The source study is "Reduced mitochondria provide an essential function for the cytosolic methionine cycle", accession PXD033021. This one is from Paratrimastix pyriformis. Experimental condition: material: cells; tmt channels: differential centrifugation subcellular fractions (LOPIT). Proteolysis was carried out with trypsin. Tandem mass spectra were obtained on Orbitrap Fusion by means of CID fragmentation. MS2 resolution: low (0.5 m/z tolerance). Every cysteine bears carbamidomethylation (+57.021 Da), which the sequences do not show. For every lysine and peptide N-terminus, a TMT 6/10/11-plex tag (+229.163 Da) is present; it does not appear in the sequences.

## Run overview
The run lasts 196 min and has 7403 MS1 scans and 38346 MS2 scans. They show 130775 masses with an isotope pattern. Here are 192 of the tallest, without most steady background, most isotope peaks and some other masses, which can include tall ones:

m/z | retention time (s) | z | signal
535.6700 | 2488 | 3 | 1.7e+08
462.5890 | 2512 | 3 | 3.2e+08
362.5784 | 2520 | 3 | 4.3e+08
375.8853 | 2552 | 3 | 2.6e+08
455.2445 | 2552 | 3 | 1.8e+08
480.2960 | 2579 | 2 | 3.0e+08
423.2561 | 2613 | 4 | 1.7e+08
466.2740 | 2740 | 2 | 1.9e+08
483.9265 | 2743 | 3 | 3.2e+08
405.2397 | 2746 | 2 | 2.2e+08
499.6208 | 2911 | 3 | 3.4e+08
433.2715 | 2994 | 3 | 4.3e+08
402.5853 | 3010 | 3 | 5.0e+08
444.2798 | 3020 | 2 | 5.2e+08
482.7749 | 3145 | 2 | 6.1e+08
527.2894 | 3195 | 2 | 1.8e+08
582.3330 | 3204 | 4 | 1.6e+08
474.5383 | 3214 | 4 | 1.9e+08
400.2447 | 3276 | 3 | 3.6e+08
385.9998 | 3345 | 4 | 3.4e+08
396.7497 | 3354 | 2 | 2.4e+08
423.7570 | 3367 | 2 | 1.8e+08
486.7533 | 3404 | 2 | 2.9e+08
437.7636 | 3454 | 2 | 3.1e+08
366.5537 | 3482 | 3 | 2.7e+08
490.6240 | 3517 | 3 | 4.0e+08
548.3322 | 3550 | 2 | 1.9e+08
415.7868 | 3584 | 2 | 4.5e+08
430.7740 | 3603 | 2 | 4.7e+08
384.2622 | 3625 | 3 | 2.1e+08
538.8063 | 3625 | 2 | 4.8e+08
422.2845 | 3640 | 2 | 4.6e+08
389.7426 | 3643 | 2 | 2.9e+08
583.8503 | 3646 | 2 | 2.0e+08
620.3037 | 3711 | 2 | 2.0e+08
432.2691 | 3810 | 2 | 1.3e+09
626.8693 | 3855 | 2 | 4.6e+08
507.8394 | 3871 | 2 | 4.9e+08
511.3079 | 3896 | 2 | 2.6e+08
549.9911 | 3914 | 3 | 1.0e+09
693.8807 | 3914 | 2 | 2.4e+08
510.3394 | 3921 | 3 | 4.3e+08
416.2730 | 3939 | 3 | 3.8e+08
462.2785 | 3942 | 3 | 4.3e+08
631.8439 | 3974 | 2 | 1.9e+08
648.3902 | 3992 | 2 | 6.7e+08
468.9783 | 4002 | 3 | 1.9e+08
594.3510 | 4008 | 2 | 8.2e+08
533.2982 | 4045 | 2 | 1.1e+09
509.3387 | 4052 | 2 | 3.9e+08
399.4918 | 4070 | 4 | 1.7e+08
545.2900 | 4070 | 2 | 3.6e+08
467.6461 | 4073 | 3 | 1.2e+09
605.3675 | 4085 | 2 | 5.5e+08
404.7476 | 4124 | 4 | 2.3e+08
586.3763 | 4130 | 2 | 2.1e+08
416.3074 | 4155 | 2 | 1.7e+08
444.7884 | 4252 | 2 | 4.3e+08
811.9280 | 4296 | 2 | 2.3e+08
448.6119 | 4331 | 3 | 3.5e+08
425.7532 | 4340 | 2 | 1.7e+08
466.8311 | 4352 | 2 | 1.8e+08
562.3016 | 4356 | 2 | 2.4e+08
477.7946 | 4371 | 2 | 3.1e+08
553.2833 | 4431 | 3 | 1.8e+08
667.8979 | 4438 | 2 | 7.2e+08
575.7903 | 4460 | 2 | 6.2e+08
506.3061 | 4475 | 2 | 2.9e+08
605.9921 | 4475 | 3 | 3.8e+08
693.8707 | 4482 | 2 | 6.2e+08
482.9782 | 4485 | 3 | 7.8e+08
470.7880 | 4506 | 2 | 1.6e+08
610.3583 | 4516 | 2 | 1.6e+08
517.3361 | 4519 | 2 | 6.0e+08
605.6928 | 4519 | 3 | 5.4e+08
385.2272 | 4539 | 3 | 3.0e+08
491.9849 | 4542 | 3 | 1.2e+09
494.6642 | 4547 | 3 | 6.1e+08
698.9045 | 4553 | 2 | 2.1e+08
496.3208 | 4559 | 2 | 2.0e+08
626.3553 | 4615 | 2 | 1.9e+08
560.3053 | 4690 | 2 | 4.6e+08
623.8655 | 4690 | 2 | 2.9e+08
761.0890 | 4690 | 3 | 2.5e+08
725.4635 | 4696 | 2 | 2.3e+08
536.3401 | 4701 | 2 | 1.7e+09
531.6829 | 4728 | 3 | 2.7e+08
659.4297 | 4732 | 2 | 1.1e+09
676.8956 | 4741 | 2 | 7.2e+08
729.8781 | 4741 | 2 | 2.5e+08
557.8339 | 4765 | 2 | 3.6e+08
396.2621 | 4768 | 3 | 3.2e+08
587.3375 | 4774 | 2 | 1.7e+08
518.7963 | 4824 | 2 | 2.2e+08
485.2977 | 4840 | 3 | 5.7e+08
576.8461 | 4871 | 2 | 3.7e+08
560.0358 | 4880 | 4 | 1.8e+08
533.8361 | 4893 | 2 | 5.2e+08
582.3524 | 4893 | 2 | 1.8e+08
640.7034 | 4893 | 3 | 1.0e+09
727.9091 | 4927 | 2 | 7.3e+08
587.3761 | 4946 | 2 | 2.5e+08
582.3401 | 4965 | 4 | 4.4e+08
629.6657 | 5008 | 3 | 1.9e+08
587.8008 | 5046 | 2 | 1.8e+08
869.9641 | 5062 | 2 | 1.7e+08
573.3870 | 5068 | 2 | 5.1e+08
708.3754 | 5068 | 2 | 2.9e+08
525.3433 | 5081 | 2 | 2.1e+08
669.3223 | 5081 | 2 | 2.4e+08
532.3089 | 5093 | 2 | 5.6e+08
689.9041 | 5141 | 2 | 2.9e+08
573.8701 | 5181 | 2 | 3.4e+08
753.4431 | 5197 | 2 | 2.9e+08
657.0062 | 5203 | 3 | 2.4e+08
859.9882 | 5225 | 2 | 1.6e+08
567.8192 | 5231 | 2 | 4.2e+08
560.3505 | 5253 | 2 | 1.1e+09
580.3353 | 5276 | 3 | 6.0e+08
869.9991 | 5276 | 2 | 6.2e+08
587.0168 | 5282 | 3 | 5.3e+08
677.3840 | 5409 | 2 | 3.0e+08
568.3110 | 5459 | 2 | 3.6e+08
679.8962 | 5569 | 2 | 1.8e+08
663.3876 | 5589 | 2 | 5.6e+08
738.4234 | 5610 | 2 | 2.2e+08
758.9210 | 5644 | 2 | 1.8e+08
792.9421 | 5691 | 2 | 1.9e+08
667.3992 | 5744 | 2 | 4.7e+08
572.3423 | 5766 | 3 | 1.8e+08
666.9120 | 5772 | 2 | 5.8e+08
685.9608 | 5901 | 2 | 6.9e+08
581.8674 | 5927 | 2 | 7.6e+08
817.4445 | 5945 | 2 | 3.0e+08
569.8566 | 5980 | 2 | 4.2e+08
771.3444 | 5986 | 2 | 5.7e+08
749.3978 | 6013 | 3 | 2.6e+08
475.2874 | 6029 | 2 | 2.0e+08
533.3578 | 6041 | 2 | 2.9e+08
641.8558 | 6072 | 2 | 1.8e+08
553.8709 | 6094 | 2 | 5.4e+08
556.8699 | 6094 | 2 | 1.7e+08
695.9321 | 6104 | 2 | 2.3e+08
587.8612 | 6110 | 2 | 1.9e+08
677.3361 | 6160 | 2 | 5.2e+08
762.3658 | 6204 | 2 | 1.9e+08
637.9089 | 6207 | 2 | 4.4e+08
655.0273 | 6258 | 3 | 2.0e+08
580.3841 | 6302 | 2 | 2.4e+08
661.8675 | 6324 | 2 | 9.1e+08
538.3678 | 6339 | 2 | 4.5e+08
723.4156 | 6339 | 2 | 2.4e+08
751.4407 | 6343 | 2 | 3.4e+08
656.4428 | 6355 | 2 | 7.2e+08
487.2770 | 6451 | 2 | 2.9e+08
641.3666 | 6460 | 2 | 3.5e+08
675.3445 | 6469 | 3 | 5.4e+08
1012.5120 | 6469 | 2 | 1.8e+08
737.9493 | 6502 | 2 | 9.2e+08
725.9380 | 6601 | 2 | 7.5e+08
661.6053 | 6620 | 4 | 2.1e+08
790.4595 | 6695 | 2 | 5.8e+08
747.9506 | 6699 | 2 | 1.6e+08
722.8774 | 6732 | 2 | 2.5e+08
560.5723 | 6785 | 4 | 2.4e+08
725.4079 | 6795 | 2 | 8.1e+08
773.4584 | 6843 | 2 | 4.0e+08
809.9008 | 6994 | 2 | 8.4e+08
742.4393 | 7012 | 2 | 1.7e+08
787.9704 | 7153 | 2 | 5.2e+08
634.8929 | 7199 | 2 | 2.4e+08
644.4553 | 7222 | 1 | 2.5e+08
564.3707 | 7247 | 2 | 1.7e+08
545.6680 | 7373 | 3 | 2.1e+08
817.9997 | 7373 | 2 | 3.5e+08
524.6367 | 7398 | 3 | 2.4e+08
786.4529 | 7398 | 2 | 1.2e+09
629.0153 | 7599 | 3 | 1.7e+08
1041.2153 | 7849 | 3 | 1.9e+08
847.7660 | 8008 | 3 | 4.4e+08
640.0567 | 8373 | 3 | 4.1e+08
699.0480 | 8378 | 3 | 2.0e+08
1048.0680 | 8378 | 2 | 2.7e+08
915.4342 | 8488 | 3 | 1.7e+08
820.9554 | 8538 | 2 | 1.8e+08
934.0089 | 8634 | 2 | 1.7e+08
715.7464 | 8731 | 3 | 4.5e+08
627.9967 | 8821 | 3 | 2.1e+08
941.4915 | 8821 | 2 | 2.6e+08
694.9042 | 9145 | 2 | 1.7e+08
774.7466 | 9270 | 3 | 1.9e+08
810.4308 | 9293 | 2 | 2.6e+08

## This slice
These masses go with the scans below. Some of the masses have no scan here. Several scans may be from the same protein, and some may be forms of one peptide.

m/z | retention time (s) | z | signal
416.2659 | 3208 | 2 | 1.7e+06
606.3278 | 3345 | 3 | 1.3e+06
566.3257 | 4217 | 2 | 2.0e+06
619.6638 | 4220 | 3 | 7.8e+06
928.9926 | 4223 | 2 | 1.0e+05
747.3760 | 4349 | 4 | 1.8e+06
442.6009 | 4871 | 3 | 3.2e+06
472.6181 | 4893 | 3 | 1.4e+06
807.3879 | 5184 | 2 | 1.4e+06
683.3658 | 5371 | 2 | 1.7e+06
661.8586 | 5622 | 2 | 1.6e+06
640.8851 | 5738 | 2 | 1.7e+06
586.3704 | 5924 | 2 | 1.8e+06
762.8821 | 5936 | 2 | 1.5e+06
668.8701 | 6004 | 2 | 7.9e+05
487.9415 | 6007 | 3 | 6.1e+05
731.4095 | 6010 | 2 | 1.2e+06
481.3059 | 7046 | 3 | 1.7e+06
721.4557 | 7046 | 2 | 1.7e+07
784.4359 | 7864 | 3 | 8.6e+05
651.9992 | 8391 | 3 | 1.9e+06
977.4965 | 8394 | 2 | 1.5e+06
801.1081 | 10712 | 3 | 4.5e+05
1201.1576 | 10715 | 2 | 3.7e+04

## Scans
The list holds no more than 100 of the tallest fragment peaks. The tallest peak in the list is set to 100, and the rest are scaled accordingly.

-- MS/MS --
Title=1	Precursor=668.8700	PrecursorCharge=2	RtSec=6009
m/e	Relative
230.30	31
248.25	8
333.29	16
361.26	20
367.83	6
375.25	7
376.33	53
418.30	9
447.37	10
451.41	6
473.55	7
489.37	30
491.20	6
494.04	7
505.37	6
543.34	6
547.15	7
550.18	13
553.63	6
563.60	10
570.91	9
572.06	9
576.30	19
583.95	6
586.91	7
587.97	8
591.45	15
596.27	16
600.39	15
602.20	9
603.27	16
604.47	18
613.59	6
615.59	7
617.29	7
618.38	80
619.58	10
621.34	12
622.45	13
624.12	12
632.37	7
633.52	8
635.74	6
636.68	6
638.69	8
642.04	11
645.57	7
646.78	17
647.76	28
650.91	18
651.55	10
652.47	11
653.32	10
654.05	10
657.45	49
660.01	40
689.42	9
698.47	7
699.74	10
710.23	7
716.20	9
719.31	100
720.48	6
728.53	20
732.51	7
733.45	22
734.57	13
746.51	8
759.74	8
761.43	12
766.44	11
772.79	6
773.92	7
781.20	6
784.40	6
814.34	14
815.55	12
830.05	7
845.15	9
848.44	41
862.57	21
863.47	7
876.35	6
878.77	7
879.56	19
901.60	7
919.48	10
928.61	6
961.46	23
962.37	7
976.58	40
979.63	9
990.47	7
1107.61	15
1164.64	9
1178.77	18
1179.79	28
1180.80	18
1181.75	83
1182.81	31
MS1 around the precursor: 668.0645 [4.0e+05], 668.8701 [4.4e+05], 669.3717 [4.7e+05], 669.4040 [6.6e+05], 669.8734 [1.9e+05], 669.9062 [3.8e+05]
Putative peptide: MGWDEIK, high
Assignments: 719.31 -> b(4), 618.38 -> y(3), 376.33 -> y(1), 848.44 -> b(5), 660.01 -> precursor-18^2, 976.58 -> y(6), 489.37 -> y(2), 961.46 -> b(6), 733.45 -> y(4), 361.26 -> b(1), 576.30 -> a(3), 604.47 -> b(3), 333.29 -> a(1), 600.39 -> y(3)-18, 734.57 -> y(4)+i, 919.48 -> y(5), 418.30 -> b(2), 901.60 -> y(5)-18, 962.37 -> b(6)+i, 720.48 -> b(4)+i

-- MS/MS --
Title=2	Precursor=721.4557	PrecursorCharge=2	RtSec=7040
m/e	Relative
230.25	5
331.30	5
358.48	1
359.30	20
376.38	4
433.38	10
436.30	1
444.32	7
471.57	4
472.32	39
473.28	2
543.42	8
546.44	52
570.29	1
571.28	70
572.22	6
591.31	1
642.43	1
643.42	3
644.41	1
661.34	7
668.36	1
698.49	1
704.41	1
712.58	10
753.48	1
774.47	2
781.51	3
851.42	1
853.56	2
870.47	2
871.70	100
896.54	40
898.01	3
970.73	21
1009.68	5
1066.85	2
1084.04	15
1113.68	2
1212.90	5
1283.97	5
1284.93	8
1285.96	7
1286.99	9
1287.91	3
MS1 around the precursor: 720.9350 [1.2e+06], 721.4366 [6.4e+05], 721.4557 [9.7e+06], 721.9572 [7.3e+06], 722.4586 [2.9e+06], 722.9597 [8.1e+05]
Putative peptide: EIVPLDIGK, high
Assignments: 871.70 -> y(6), 571.28 -> b(3), 546.44 -> y(3), 896.54 -> b(6), 472.32 -> b(2), 970.73 -> y(7), 359.30 -> b(1), 712.58 -> precursor-18^2, 433.38 -> y(2), 543.42 -> a(3), 661.34 -> y(4), 444.32 -> a(2), 572.22 -> b(3)+i, 1009.68 -> b(7), 376.38 -> y(1), 643.42 -> y(4)-18, 781.51 -> b(5), 473.28 -> b(2)+i, 853.56 -> y(6)-18, 774.47 -> y(5)

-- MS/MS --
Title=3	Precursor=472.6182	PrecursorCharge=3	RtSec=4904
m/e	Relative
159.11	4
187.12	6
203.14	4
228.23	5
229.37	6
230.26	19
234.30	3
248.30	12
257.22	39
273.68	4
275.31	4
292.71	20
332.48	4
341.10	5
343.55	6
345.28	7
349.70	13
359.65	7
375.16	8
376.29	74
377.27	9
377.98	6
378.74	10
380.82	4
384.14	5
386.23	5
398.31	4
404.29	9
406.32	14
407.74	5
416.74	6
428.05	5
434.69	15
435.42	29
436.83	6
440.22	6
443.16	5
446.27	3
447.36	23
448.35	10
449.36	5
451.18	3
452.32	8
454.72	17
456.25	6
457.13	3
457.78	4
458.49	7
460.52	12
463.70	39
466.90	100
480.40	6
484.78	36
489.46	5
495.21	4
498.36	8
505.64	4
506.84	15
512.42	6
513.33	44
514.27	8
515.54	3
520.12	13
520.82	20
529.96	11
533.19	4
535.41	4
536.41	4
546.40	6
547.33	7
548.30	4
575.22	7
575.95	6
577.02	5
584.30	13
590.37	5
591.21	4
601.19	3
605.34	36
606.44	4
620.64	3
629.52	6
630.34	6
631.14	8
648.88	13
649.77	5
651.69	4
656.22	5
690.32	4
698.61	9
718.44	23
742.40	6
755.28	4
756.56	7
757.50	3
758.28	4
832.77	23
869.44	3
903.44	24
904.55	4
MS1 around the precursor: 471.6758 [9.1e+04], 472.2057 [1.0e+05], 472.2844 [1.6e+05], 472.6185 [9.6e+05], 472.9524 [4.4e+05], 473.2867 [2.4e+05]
Putative peptide: DIFLNAHK, high
Assignments: 466.90 -> precursor-18^3, 376.29 -> y(1), 513.33 -> y(2), 257.22 -> y(2)^2, 605.34 -> b(3), 903.44 -> b(6), 718.44 -> b(4), 292.71 -> y(3)^2, 520.82 -> b(7)^2, 406.32 -> y(5)^2, 584.30 -> y(3), 349.70 -> y(4)^2, 377.27 -> y(1)+i, 452.32 -> b(6)^2, 514.27 -> y(2)+i, 345.28 -> b(1), 440.22 -> b(2)-18, 904.55 -> b(6)+i, 606.44 -> b(3)+i

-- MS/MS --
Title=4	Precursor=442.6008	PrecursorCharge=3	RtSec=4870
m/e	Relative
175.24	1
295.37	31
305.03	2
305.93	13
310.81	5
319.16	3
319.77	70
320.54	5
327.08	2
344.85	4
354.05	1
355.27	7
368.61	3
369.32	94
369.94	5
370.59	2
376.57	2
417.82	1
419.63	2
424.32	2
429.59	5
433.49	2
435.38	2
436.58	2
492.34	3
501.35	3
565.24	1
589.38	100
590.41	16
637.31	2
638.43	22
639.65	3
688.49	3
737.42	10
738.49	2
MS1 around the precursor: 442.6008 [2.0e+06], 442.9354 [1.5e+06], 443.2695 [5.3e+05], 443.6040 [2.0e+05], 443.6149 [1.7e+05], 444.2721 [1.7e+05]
Putative peptide: LASHVPGFIR, high
Assignments: 589.38 -> y(5), 369.32 -> b(5)^2, 319.77 -> b(4)^2, 295.37 -> y(5)^2, 638.43 -> b(4), 590.41 -> y(5)+i, 737.42 -> b(5), 344.85 -> y(6)^2, 501.35 -> b(3), 688.49 -> y(6), 435.38 -> y(3), 738.49 -> b(5)+i

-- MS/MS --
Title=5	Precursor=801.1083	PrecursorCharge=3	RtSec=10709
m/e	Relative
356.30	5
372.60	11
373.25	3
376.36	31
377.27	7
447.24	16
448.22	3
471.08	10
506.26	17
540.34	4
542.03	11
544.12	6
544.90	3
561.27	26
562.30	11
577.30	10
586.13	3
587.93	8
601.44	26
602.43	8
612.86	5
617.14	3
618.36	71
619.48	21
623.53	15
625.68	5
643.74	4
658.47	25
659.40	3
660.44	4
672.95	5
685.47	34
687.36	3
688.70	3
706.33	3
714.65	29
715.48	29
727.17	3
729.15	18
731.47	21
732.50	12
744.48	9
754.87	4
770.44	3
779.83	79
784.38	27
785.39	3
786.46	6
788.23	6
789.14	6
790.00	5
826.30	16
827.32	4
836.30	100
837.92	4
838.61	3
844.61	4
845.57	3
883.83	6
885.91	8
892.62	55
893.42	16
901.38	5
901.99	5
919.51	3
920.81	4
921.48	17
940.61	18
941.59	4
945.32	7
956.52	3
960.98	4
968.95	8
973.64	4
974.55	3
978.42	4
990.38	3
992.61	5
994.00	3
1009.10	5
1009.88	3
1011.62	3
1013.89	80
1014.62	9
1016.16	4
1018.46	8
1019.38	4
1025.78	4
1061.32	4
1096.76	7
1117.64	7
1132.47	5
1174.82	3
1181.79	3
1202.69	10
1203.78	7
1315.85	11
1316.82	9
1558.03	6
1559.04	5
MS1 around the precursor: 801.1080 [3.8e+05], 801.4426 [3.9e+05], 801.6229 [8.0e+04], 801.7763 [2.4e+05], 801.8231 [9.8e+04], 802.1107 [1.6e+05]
Putative peptide: FYFVGDEDLLEIIGNAK, high
Assignments: 836.30 -> b(12)^2, 1013.89 -> b(16)^2, 779.83 -> y(12)^2 or b(11)^2, 618.36 -> y(4), 892.62 -> b(13)^2, 376.36 -> y(1), 601.44 -> y(4)-17 or b(8)^2, 561.27 -> y(3), 619.48 -> y(4)+i, 731.47 -> y(5), 940.61 -> b(6)-18, 921.48 -> b(14)^2, 447.24 -> y(2), 732.50 -> y(5)+i, 1315.85 -> b(9), 562.30 -> y(3)+i, 1202.69 -> b(8), 1316.82 -> b(9)+i, 968.95 -> b(15)-18^2, 1203.78 -> b(8)+i, 786.46 -> b(4), 941.59 -> b(6)-18+i, 540.34 -> b(2), 844.61 -> y(6), 973.64 -> y(7), 687.36 -> b(3), 956.52 -> y(7)-17, 448.22 -> y(2)+i

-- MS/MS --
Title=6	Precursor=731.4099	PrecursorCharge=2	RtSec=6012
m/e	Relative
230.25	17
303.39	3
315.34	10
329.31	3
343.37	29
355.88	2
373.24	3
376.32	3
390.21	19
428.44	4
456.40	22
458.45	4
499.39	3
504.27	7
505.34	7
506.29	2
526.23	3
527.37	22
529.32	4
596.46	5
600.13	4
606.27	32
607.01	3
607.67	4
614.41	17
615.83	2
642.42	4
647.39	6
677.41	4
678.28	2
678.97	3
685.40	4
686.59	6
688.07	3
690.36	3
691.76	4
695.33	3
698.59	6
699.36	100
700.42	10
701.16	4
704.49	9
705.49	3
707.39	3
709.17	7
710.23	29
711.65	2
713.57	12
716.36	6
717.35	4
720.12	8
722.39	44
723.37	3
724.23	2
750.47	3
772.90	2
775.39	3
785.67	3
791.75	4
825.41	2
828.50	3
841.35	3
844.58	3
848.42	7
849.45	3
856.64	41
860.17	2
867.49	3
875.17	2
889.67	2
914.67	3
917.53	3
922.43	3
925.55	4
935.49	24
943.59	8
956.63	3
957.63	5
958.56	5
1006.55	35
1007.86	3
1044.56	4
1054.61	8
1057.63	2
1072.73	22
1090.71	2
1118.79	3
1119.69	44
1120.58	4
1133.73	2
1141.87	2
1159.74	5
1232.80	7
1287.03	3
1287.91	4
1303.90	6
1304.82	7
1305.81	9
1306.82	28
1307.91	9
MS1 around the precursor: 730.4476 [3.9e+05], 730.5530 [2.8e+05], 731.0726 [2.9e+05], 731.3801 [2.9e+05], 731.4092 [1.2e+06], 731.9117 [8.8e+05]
Putative peptide: LLASLESESQR, high
Assignments: 722.39 -> precursor-18^2, 1119.69 -> y(10), 856.64 -> b(6), 1006.55 -> y(9), 606.27 -> y(5), 343.37 -> b(1), 935.49 -> y(8), 456.40 -> b(2), 1072.73 -> b(8), 527.37 -> b(3), 390.21 -> y(3), 614.41 -> b(4), 315.34 -> a(1), 1054.61 -> b(8)-18, 943.59 -> b(7), 848.42 -> y(7), 1159.74 -> b(9), 596.46 -> b(4)-18, 428.44 -> a(2), 1120.58 -> y(10)+i, 925.55 -> b(7)-18, 917.53 -> y(8)-18, 849.45 -> y(7)+i, 499.39 -> a(3), 373.24 -> y(3)-17

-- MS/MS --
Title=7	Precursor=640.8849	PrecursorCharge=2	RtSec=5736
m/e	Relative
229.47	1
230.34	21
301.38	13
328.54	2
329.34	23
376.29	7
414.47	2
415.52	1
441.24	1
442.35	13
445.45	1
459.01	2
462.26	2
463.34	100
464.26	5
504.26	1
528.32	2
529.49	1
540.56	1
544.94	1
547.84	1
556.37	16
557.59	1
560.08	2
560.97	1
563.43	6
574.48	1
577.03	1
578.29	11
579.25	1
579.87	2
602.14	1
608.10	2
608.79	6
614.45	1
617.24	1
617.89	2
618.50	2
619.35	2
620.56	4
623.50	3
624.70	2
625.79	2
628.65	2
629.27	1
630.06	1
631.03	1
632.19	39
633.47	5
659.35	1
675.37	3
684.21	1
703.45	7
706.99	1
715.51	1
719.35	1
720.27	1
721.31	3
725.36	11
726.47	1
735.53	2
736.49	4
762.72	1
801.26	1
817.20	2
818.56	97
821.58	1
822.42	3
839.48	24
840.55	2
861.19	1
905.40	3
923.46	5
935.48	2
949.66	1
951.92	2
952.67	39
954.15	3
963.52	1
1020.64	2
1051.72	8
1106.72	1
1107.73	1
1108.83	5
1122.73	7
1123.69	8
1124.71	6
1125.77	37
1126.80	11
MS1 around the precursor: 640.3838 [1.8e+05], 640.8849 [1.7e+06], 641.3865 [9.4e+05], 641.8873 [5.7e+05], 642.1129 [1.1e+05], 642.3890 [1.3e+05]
Putative peptide: VLNFDSK, high
Assignments: 463.34 -> y(2), 818.56 -> b(5), 632.19 -> precursor-18^2, 952.67 -> y(6), 839.48 -> y(5), 329.34 -> b(1), 556.37 -> b(3), 301.38 -> a(1), 442.35 -> b(2), 725.36 -> y(4), 578.29 -> y(3), 376.29 -> y(1), 703.45 -> b(4), 464.26 -> y(2)+i, 905.40 -> b(6), 675.37 -> a(4), 822.42 -> y(5)-17, 528.32 -> a(3), 840.55 -> y(5)+i, 579.25 -> y(3)+i, 726.47 -> y(4)+i

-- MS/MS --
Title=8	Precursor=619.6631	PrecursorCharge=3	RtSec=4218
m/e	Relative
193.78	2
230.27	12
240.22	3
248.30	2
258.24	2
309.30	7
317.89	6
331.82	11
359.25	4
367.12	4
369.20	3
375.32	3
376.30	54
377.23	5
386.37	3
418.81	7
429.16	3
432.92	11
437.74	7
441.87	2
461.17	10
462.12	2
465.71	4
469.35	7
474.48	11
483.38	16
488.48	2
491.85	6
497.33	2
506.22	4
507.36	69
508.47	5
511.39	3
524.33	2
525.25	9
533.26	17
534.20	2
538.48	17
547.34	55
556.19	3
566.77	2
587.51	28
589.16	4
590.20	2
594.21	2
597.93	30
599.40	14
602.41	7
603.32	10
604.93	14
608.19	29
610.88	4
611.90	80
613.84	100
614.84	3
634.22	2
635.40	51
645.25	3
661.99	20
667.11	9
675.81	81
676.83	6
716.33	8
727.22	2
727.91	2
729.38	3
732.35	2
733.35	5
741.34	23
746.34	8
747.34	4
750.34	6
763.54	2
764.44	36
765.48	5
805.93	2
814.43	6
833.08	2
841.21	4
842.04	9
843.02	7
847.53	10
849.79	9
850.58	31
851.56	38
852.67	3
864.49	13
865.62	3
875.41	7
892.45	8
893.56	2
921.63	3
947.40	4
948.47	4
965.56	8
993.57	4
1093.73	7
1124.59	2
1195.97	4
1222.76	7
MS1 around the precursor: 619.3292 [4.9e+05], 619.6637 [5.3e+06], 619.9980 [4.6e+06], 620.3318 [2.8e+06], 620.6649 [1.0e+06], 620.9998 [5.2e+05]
Putative peptide: RFEAMTQEQMK, high
Assignments: 613.84 -> precursor-18^3, 675.81 -> b(9)^2, 611.90 -> b(8)^2, 507.36 -> y(2), 547.34 -> b(7)^2, 376.30 -> y(1), 635.40 -> y(3), 764.44 -> y(4), 741.34 -> b(10)^2, 533.26 -> b(2), 538.48 -> b(7)-18^2, 483.38 -> b(6)^2, 864.49 -> b(5), 331.82 -> b(3)^2, 432.92 -> b(5)^2, 474.48 -> b(6)-18^2, 667.11 -> b(9)-18^2, 892.45 -> y(5), 746.34 -> y(4)-18, 716.33 -> b(4)-17, 965.56 -> b(6), 1222.76 -> b(8), 1093.73 -> b(7), 733.35 -> b(4), 508.47 -> y(2)+i, 765.48 -> y(4)+i, 377.23 -> y(1)+i, 993.57 -> y(6), 747.34 -> y(4)-18+i, 359.25 -> y(1)-17, 948.47 -> b(6)-17, 386.37 -> b(1), 865.62 -> b(5)+i, 534.20 -> b(2)+i, 893.56 -> y(5)+i, 1124.59 -> y(7)

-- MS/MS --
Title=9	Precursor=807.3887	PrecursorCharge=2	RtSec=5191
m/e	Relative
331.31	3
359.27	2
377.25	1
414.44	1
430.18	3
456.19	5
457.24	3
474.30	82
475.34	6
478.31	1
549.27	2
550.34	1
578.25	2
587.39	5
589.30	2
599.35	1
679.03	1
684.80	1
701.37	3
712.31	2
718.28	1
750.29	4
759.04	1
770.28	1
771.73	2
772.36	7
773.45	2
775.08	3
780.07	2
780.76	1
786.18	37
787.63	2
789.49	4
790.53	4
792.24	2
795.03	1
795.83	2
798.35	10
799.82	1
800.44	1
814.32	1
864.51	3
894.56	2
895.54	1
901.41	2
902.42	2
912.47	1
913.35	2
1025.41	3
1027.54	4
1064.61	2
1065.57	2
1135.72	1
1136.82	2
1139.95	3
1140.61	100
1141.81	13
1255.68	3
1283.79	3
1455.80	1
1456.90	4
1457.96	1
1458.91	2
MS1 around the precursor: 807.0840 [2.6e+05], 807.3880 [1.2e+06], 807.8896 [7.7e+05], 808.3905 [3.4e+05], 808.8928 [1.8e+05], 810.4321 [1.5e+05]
Putative peptide: EDLYGSMDPTTR, high
Assignments: 1140.61 -> y(10), 474.30 -> y(4) or b(2), 1141.81 -> y(10)+i, 798.35 -> precursor-18^2, 456.19 -> b(2)-18, 587.39 -> b(3), 1027.54 -> y(9), 1255.68 -> y(11), 331.31 -> a(1), 1025.41 -> b(7), 864.51 -> y(8), 894.56 -> b(6), 895.54 -> b(6)+i, 377.25 -> y(3)

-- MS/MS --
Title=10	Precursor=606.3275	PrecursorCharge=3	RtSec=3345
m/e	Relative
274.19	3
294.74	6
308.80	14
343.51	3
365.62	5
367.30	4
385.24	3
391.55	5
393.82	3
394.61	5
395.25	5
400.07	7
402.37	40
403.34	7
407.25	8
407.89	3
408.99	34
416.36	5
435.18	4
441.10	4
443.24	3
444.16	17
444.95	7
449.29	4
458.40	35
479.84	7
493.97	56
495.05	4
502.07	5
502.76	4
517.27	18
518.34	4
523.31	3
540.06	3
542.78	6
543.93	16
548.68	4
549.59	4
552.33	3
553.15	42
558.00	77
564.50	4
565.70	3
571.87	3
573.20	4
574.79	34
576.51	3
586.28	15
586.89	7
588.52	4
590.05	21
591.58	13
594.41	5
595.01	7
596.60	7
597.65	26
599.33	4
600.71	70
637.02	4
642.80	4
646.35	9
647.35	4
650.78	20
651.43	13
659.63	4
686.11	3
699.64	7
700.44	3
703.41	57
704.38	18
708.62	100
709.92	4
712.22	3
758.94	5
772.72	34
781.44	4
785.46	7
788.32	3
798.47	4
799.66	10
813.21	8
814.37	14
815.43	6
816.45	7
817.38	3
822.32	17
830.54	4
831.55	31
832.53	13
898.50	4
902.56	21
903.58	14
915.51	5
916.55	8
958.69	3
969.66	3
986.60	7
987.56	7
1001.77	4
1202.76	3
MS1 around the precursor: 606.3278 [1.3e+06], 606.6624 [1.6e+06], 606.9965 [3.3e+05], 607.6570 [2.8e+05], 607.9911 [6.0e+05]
Putative peptide: RTELSVAQGEDQVR, high
Assignments: 708.62 -> b(11)^2, 558.00 -> b(8)^2, 600.71 -> precursor-18^3, 703.41 -> y(6), 493.97 -> b(7)^2, 402.37 -> y(3), 458.40 -> b(6)^2, 408.99 -> b(5)^2, 772.72 -> b(12)^2, 831.55 -> y(7), 902.56 -> y(8), 650.78 -> b(10)^2, 704.38 -> y(6)+i, 517.27 -> y(4), 822.32 -> b(13)^2, 586.28 -> b(9)^2, 903.58 -> y(8)+i, 308.80 -> b(3)^2, 832.53 -> y(7)+i, 646.35 -> y(5), 403.34 -> y(3)+i, 986.60 -> b(7), 416.36 -> y(7)^2, 588.52 -> a(3), 647.35 -> y(5)+i, 518.34 -> y(4)+i

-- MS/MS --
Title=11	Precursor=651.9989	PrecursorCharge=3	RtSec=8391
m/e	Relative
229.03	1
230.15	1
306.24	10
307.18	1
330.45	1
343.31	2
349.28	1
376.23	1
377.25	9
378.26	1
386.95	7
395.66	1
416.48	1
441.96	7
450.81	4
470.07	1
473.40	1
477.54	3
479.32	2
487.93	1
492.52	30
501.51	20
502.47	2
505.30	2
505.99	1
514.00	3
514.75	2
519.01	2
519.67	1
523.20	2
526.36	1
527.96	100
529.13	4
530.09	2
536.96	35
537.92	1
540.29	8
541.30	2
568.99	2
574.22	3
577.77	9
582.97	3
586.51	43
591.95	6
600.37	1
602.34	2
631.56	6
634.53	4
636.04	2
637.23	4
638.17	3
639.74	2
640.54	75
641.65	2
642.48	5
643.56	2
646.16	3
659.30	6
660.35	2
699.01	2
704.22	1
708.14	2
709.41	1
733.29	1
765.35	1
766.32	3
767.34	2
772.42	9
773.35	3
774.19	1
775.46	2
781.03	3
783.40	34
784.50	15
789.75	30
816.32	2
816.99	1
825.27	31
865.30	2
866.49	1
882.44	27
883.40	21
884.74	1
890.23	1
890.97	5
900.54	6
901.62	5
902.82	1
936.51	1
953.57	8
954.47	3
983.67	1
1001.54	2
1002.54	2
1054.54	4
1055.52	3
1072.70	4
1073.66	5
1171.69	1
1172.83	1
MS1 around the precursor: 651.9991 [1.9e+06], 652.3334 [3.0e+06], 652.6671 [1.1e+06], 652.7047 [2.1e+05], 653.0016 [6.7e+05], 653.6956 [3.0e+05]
Putative peptide: WWGLQTAVENYAMR, high
Assignments: 527.96 -> y(9)^2, 586.51 -> b(8)^2, 536.96 -> b(7)^2, 783.40 -> y(6), 825.27 -> b(12)^2, 789.75 -> b(11)^2, 882.44 -> y(7), 501.51 -> b(6)^2, 784.50 -> y(6)+i, 306.24 -> y(2), 377.25 -> y(3), 772.42 -> b(4), 577.77 -> b(8)-18^2 or b(8)-17^2, 953.57 -> y(8), 540.29 -> y(4), 441.96 -> y(7)^2, 659.30 -> b(3), 591.95 -> y(10)^2, 900.54 -> b(5), 1054.54 -> y(9), 1072.70 -> b(7), 773.35 -> b(4)+i, 954.47 -> y(8)+i, 766.32 -> y(6)-17, 1055.52 -> y(9)+i, 660.35 -> b(3)+i, 602.34 -> b(2), 541.30 -> y(4)+i, 767.34 -> y(6)-17+i, 378.26 -> y(3)+i

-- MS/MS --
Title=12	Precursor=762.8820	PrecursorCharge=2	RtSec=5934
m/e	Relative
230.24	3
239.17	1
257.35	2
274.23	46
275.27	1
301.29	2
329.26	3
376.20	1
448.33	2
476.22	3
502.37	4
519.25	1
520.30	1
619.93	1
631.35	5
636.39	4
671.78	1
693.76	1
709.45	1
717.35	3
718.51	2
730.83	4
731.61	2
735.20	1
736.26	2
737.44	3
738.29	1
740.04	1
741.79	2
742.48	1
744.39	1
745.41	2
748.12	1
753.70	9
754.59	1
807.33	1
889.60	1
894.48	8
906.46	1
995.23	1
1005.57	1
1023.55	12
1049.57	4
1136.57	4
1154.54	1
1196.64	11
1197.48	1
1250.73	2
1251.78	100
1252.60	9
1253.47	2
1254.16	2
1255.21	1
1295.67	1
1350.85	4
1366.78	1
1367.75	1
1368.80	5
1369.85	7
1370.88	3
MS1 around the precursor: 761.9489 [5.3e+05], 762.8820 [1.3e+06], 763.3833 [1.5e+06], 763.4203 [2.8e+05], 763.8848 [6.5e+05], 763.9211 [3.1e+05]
Putative peptide: VFCEEELDVR, high
Assignments: 1251.78 -> b(8), 274.23 -> y(2), 1023.55 -> b(6), 1196.64 -> y(9), 1252.60 -> b(8)+i, 753.70 -> precursor-18^2, 894.48 -> b(5), 631.35 -> y(5), 1350.85 -> b(9), 502.37 -> y(4), 1049.57 -> y(8), 636.39 -> b(3), 1136.57 -> b(7), 329.26 -> b(1), 737.44 -> a(4), 476.22 -> b(2), 1197.48 -> y(9)+i

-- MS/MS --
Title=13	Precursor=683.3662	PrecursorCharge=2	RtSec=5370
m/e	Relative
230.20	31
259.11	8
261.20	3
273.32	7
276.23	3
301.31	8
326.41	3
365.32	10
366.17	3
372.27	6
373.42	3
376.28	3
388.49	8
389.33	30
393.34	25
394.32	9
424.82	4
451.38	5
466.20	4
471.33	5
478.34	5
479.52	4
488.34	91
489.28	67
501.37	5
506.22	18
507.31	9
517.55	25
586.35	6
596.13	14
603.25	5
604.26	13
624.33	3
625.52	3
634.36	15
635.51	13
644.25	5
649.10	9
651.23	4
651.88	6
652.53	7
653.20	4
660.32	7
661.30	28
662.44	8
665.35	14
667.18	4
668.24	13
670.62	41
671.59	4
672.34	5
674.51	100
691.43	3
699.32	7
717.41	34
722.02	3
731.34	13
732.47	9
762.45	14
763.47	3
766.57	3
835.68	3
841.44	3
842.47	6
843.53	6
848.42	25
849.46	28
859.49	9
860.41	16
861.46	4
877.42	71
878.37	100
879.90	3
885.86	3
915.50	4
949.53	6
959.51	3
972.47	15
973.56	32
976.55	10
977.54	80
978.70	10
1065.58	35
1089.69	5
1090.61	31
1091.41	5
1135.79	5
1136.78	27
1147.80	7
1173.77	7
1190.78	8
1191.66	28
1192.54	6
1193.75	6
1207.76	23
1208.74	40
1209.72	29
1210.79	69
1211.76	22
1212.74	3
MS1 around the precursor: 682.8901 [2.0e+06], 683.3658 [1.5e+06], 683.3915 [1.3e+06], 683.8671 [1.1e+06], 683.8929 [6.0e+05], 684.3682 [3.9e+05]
Putative peptide: ASESIMELTR, high
Assignments: 674.51 -> precursor-18^2, 977.54 -> b(7), 1065.58 -> y(9), 717.41 -> b(5), 1090.61 -> b(8), 389.33 -> y(3), 849.46 -> y(7), 1191.66 -> b(9), 848.42 -> b(6), 762.45 -> y(6), 604.26 -> b(4), 978.70 -> b(7)+i, 259.11 -> y(2)-17, 301.31 -> b(1), 273.32 -> a(1), 372.27 -> y(3)-17, 1192.54 -> b(9)+i, 586.35 -> b(4)-18, 949.53 -> a(7), 501.37 -> y(4)-17, 276.23 -> y(2), 763.47 -> y(6)+i, 959.51 -> b(7)-18

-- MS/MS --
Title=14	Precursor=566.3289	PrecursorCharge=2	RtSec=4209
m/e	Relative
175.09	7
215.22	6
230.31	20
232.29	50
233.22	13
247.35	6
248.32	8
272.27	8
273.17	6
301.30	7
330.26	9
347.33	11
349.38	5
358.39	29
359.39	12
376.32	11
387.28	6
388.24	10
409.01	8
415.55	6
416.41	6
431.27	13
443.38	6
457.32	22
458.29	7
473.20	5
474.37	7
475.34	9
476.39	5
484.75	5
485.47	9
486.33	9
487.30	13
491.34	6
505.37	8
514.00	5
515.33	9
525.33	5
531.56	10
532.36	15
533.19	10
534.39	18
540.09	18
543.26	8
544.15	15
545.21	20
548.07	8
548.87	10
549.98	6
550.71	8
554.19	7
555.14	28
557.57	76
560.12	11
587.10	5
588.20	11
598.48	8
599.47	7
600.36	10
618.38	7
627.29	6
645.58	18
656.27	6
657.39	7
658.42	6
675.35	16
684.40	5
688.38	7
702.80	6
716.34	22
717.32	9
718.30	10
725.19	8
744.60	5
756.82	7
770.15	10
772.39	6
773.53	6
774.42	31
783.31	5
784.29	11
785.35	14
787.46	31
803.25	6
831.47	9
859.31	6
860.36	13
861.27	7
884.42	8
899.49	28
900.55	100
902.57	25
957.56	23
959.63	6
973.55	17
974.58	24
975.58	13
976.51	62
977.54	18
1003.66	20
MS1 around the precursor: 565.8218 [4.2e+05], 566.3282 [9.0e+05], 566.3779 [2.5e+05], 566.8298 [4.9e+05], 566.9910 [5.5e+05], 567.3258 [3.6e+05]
Putative peptide: QVMQALGR, high
Assignments: 900.55 -> b(6), 557.57 -> precursor-18^2, 232.29 -> y(2), 774.42 -> y(7), 787.46 -> b(5), 358.39 -> b(1), 957.56 -> b(7), 457.32 -> b(2), 716.34 -> b(4), 675.35 -> y(6), 717.32 -> b(4)+i, 330.26 -> a(1), 657.39 -> y(6)-18, 688.38 -> a(4), 175.09 -> y(1), 458.29 -> b(2)+i, 215.22 -> y(2)-17

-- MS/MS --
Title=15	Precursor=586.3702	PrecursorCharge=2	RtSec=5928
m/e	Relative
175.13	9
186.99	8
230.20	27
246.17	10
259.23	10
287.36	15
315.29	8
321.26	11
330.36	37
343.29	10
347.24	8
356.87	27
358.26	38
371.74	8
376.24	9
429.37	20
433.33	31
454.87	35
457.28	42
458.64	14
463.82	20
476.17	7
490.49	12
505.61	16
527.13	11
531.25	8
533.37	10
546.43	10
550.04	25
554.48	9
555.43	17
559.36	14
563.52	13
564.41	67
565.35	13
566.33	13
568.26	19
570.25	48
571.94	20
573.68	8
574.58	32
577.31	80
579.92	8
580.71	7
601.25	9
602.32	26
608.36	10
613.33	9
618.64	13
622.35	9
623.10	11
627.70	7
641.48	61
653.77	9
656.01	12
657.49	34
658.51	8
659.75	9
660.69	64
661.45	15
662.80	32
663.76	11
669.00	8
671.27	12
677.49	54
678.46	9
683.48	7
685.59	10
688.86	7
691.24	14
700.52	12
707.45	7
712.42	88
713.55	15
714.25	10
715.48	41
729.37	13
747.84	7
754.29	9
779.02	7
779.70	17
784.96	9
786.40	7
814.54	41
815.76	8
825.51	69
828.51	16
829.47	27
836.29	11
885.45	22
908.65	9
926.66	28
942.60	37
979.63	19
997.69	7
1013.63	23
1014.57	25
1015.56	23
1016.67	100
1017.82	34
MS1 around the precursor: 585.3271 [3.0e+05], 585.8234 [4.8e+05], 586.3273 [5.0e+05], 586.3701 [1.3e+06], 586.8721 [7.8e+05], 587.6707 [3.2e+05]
Putative peptide: GAVLAALTAR, high
Assignments: 712.42 -> b(6), 577.31 -> precursor-18^2, 825.51 -> b(7), 641.48 -> b(5), 457.28 -> b(3), 814.54 -> y(8), 715.48 -> y(7), 358.26 -> b(2), 330.36 -> a(2), 926.66 -> b(8), 602.32 -> y(6), 885.45 -> y(9), 429.37 -> a(3), 979.63 -> b(9)-18, 713.55 -> b(6)+i, 259.23 -> a(1), 246.17 -> y(2), 908.65 -> b(8)-18, 175.13 -> y(1), 531.25 -> y(5), 347.24 -> y(3), 997.69 -> b(9)

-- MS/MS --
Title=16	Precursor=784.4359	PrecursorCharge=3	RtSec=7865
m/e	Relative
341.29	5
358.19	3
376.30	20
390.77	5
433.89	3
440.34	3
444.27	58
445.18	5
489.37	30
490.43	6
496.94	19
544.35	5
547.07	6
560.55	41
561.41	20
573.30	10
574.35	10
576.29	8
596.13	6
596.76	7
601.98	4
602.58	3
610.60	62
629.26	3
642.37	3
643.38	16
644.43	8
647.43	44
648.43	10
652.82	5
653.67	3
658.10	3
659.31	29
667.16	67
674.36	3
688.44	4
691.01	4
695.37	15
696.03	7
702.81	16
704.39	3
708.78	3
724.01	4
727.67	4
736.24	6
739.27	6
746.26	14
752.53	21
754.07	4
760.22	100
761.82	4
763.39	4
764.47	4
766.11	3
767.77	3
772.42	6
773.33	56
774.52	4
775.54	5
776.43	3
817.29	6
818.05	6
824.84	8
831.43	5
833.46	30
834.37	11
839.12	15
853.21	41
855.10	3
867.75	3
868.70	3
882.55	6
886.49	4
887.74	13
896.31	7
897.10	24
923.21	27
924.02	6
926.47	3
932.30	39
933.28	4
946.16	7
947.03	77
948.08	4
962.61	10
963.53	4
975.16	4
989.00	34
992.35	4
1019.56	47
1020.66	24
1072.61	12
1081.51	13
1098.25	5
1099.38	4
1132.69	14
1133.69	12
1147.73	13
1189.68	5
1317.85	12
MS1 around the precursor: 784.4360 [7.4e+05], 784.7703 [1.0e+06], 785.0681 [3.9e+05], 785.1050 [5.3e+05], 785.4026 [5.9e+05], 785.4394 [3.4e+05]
Putative peptide: QWVHPDQVLGEWSALK, high
Assignments: 760.22 -> b(11)^2, 667.16 -> b(9)^2, 610.60 -> b(8)^2, 1019.56 -> y(7), 647.43 -> y(4), 853.21 -> b(12)^2, 560.55 -> y(3) or b(7)^2, 932.30 -> b(14)^2, 989.00 -> b(15)^2, 489.37 -> y(2), 833.46 -> y(5), 923.21 -> b(14)-18^2, 1020.66 -> y(7)+i, 376.30 -> y(1), 496.94 -> b(6)^2, 643.38 -> b(3), 695.37 -> b(10)^2, 1132.69 -> y(8), 1133.69 -> y(8)+i, 834.37 -> y(5)+i, 648.43 -> y(4)+i, 962.61 -> y(6), 644.43 -> b(3)+i, 490.43 -> y(2)+i, 544.35 -> b(2), 963.53 -> y(6)+i, 763.39 -> b(4)-17, 358.19 -> b(1), 855.10 -> y(13)^2

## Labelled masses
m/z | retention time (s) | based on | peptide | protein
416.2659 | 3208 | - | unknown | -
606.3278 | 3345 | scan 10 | RTELSVAQGEDQVR | Dynein heavy chain, cytoplasmic (A0ABQ8UVI2)
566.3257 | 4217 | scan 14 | QVMQALGR | Dynein heavy chain, cytoplasmic (A0ABQ8UVI2)
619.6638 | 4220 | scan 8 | RFEAMTQEQMK | Dynein heavy chain, cytoplasmic (A0ABQ8UVI2)
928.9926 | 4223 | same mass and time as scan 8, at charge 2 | RFEAMTQEQMK | Dynein heavy chain, cytoplasmic (A0ABQ8UVI2)
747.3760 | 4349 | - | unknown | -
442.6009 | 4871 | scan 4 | LASHVPGFIR | Dynein heavy chain, cytoplasmic (A0ABQ8UVI2)
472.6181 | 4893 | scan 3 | DIFLNAHK | Dynein heavy chain, cytoplasmic (A0ABQ8UVI2)
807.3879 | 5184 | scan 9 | EDLYGSMDPTTR | Dynein heavy chain, cytoplasmic (A0ABQ8UVI2)
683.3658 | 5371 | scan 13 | ASESIMELTR | Dynein heavy chain, cytoplasmic (A0ABQ8UVI2)
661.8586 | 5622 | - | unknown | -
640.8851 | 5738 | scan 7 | VLNFDSK | Dynein heavy chain, cytoplasmic (A0ABQ8UVI2)
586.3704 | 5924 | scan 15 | GAVLAALTAR | Dynein heavy chain, cytoplasmic (A0ABQ8UVI2)
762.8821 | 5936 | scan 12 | VFCEEELDVR | Dynein heavy chain, cytoplasmic (A0ABQ8UVI2)
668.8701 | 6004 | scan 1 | MGWDEIK | Dynein heavy chain, cytoplasmic (A0ABQ8UVI2)
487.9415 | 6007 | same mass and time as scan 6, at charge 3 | LLASLESESQR | Dynein heavy chain, cytoplasmic (A0ABQ8UVI2)
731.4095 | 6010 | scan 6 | LLASLESESQR | Dynein heavy chain, cytoplasmic (A0ABQ8UVI2)
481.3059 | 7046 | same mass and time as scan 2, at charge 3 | EIVPLDIGK | Dynein heavy chain, cytoplasmic (A0ABQ8UVI2)
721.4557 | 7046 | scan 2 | EIVPLDIGK | Dynein heavy chain, cytoplasmic (A0ABQ8UVI2)
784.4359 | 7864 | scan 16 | QWVHPDQVLGEWSALK | Dynein heavy chain, cytoplasmic (A0ABQ8UVI2)
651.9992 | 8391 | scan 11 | WWGLQTAVENYAMR | Dynein heavy chain, cytoplasmic (A0ABQ8UVI2)
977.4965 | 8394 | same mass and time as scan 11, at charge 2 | WWGLQTAVENYAMR | Dynein heavy chain, cytoplasmic (A0ABQ8UVI2)
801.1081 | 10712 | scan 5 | FYFVGDEDLLEIIGNAK | Dynein heavy chain, cytoplasmic (A0ABQ8UVI2)
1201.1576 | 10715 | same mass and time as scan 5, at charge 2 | FYFVGDEDLLEIIGNAK | Dynein heavy chain, cytoplasmic (A0ABQ8UVI2)

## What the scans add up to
- Scans 1, 2, 3, 4, 5, 6, 7, 8, 9, 10, 11, 12, 13, 14, 15 and 16: 16 peptides of Dynein heavy chain, cytoplasmic (PAPYR_1884, A0ABQ8UVI2). These scans cover residues 577-584, 1111-1126, 1594-1610, 2102-2111, 2236-2247, 2445-2454, 2944-2953, 3394-3400, 3412-3418, 3500-3510, 3752-3765, 4873-4882, 4947-4955, 5006-5019, 5023-5030 and 5049-5059 of its 5169 residues.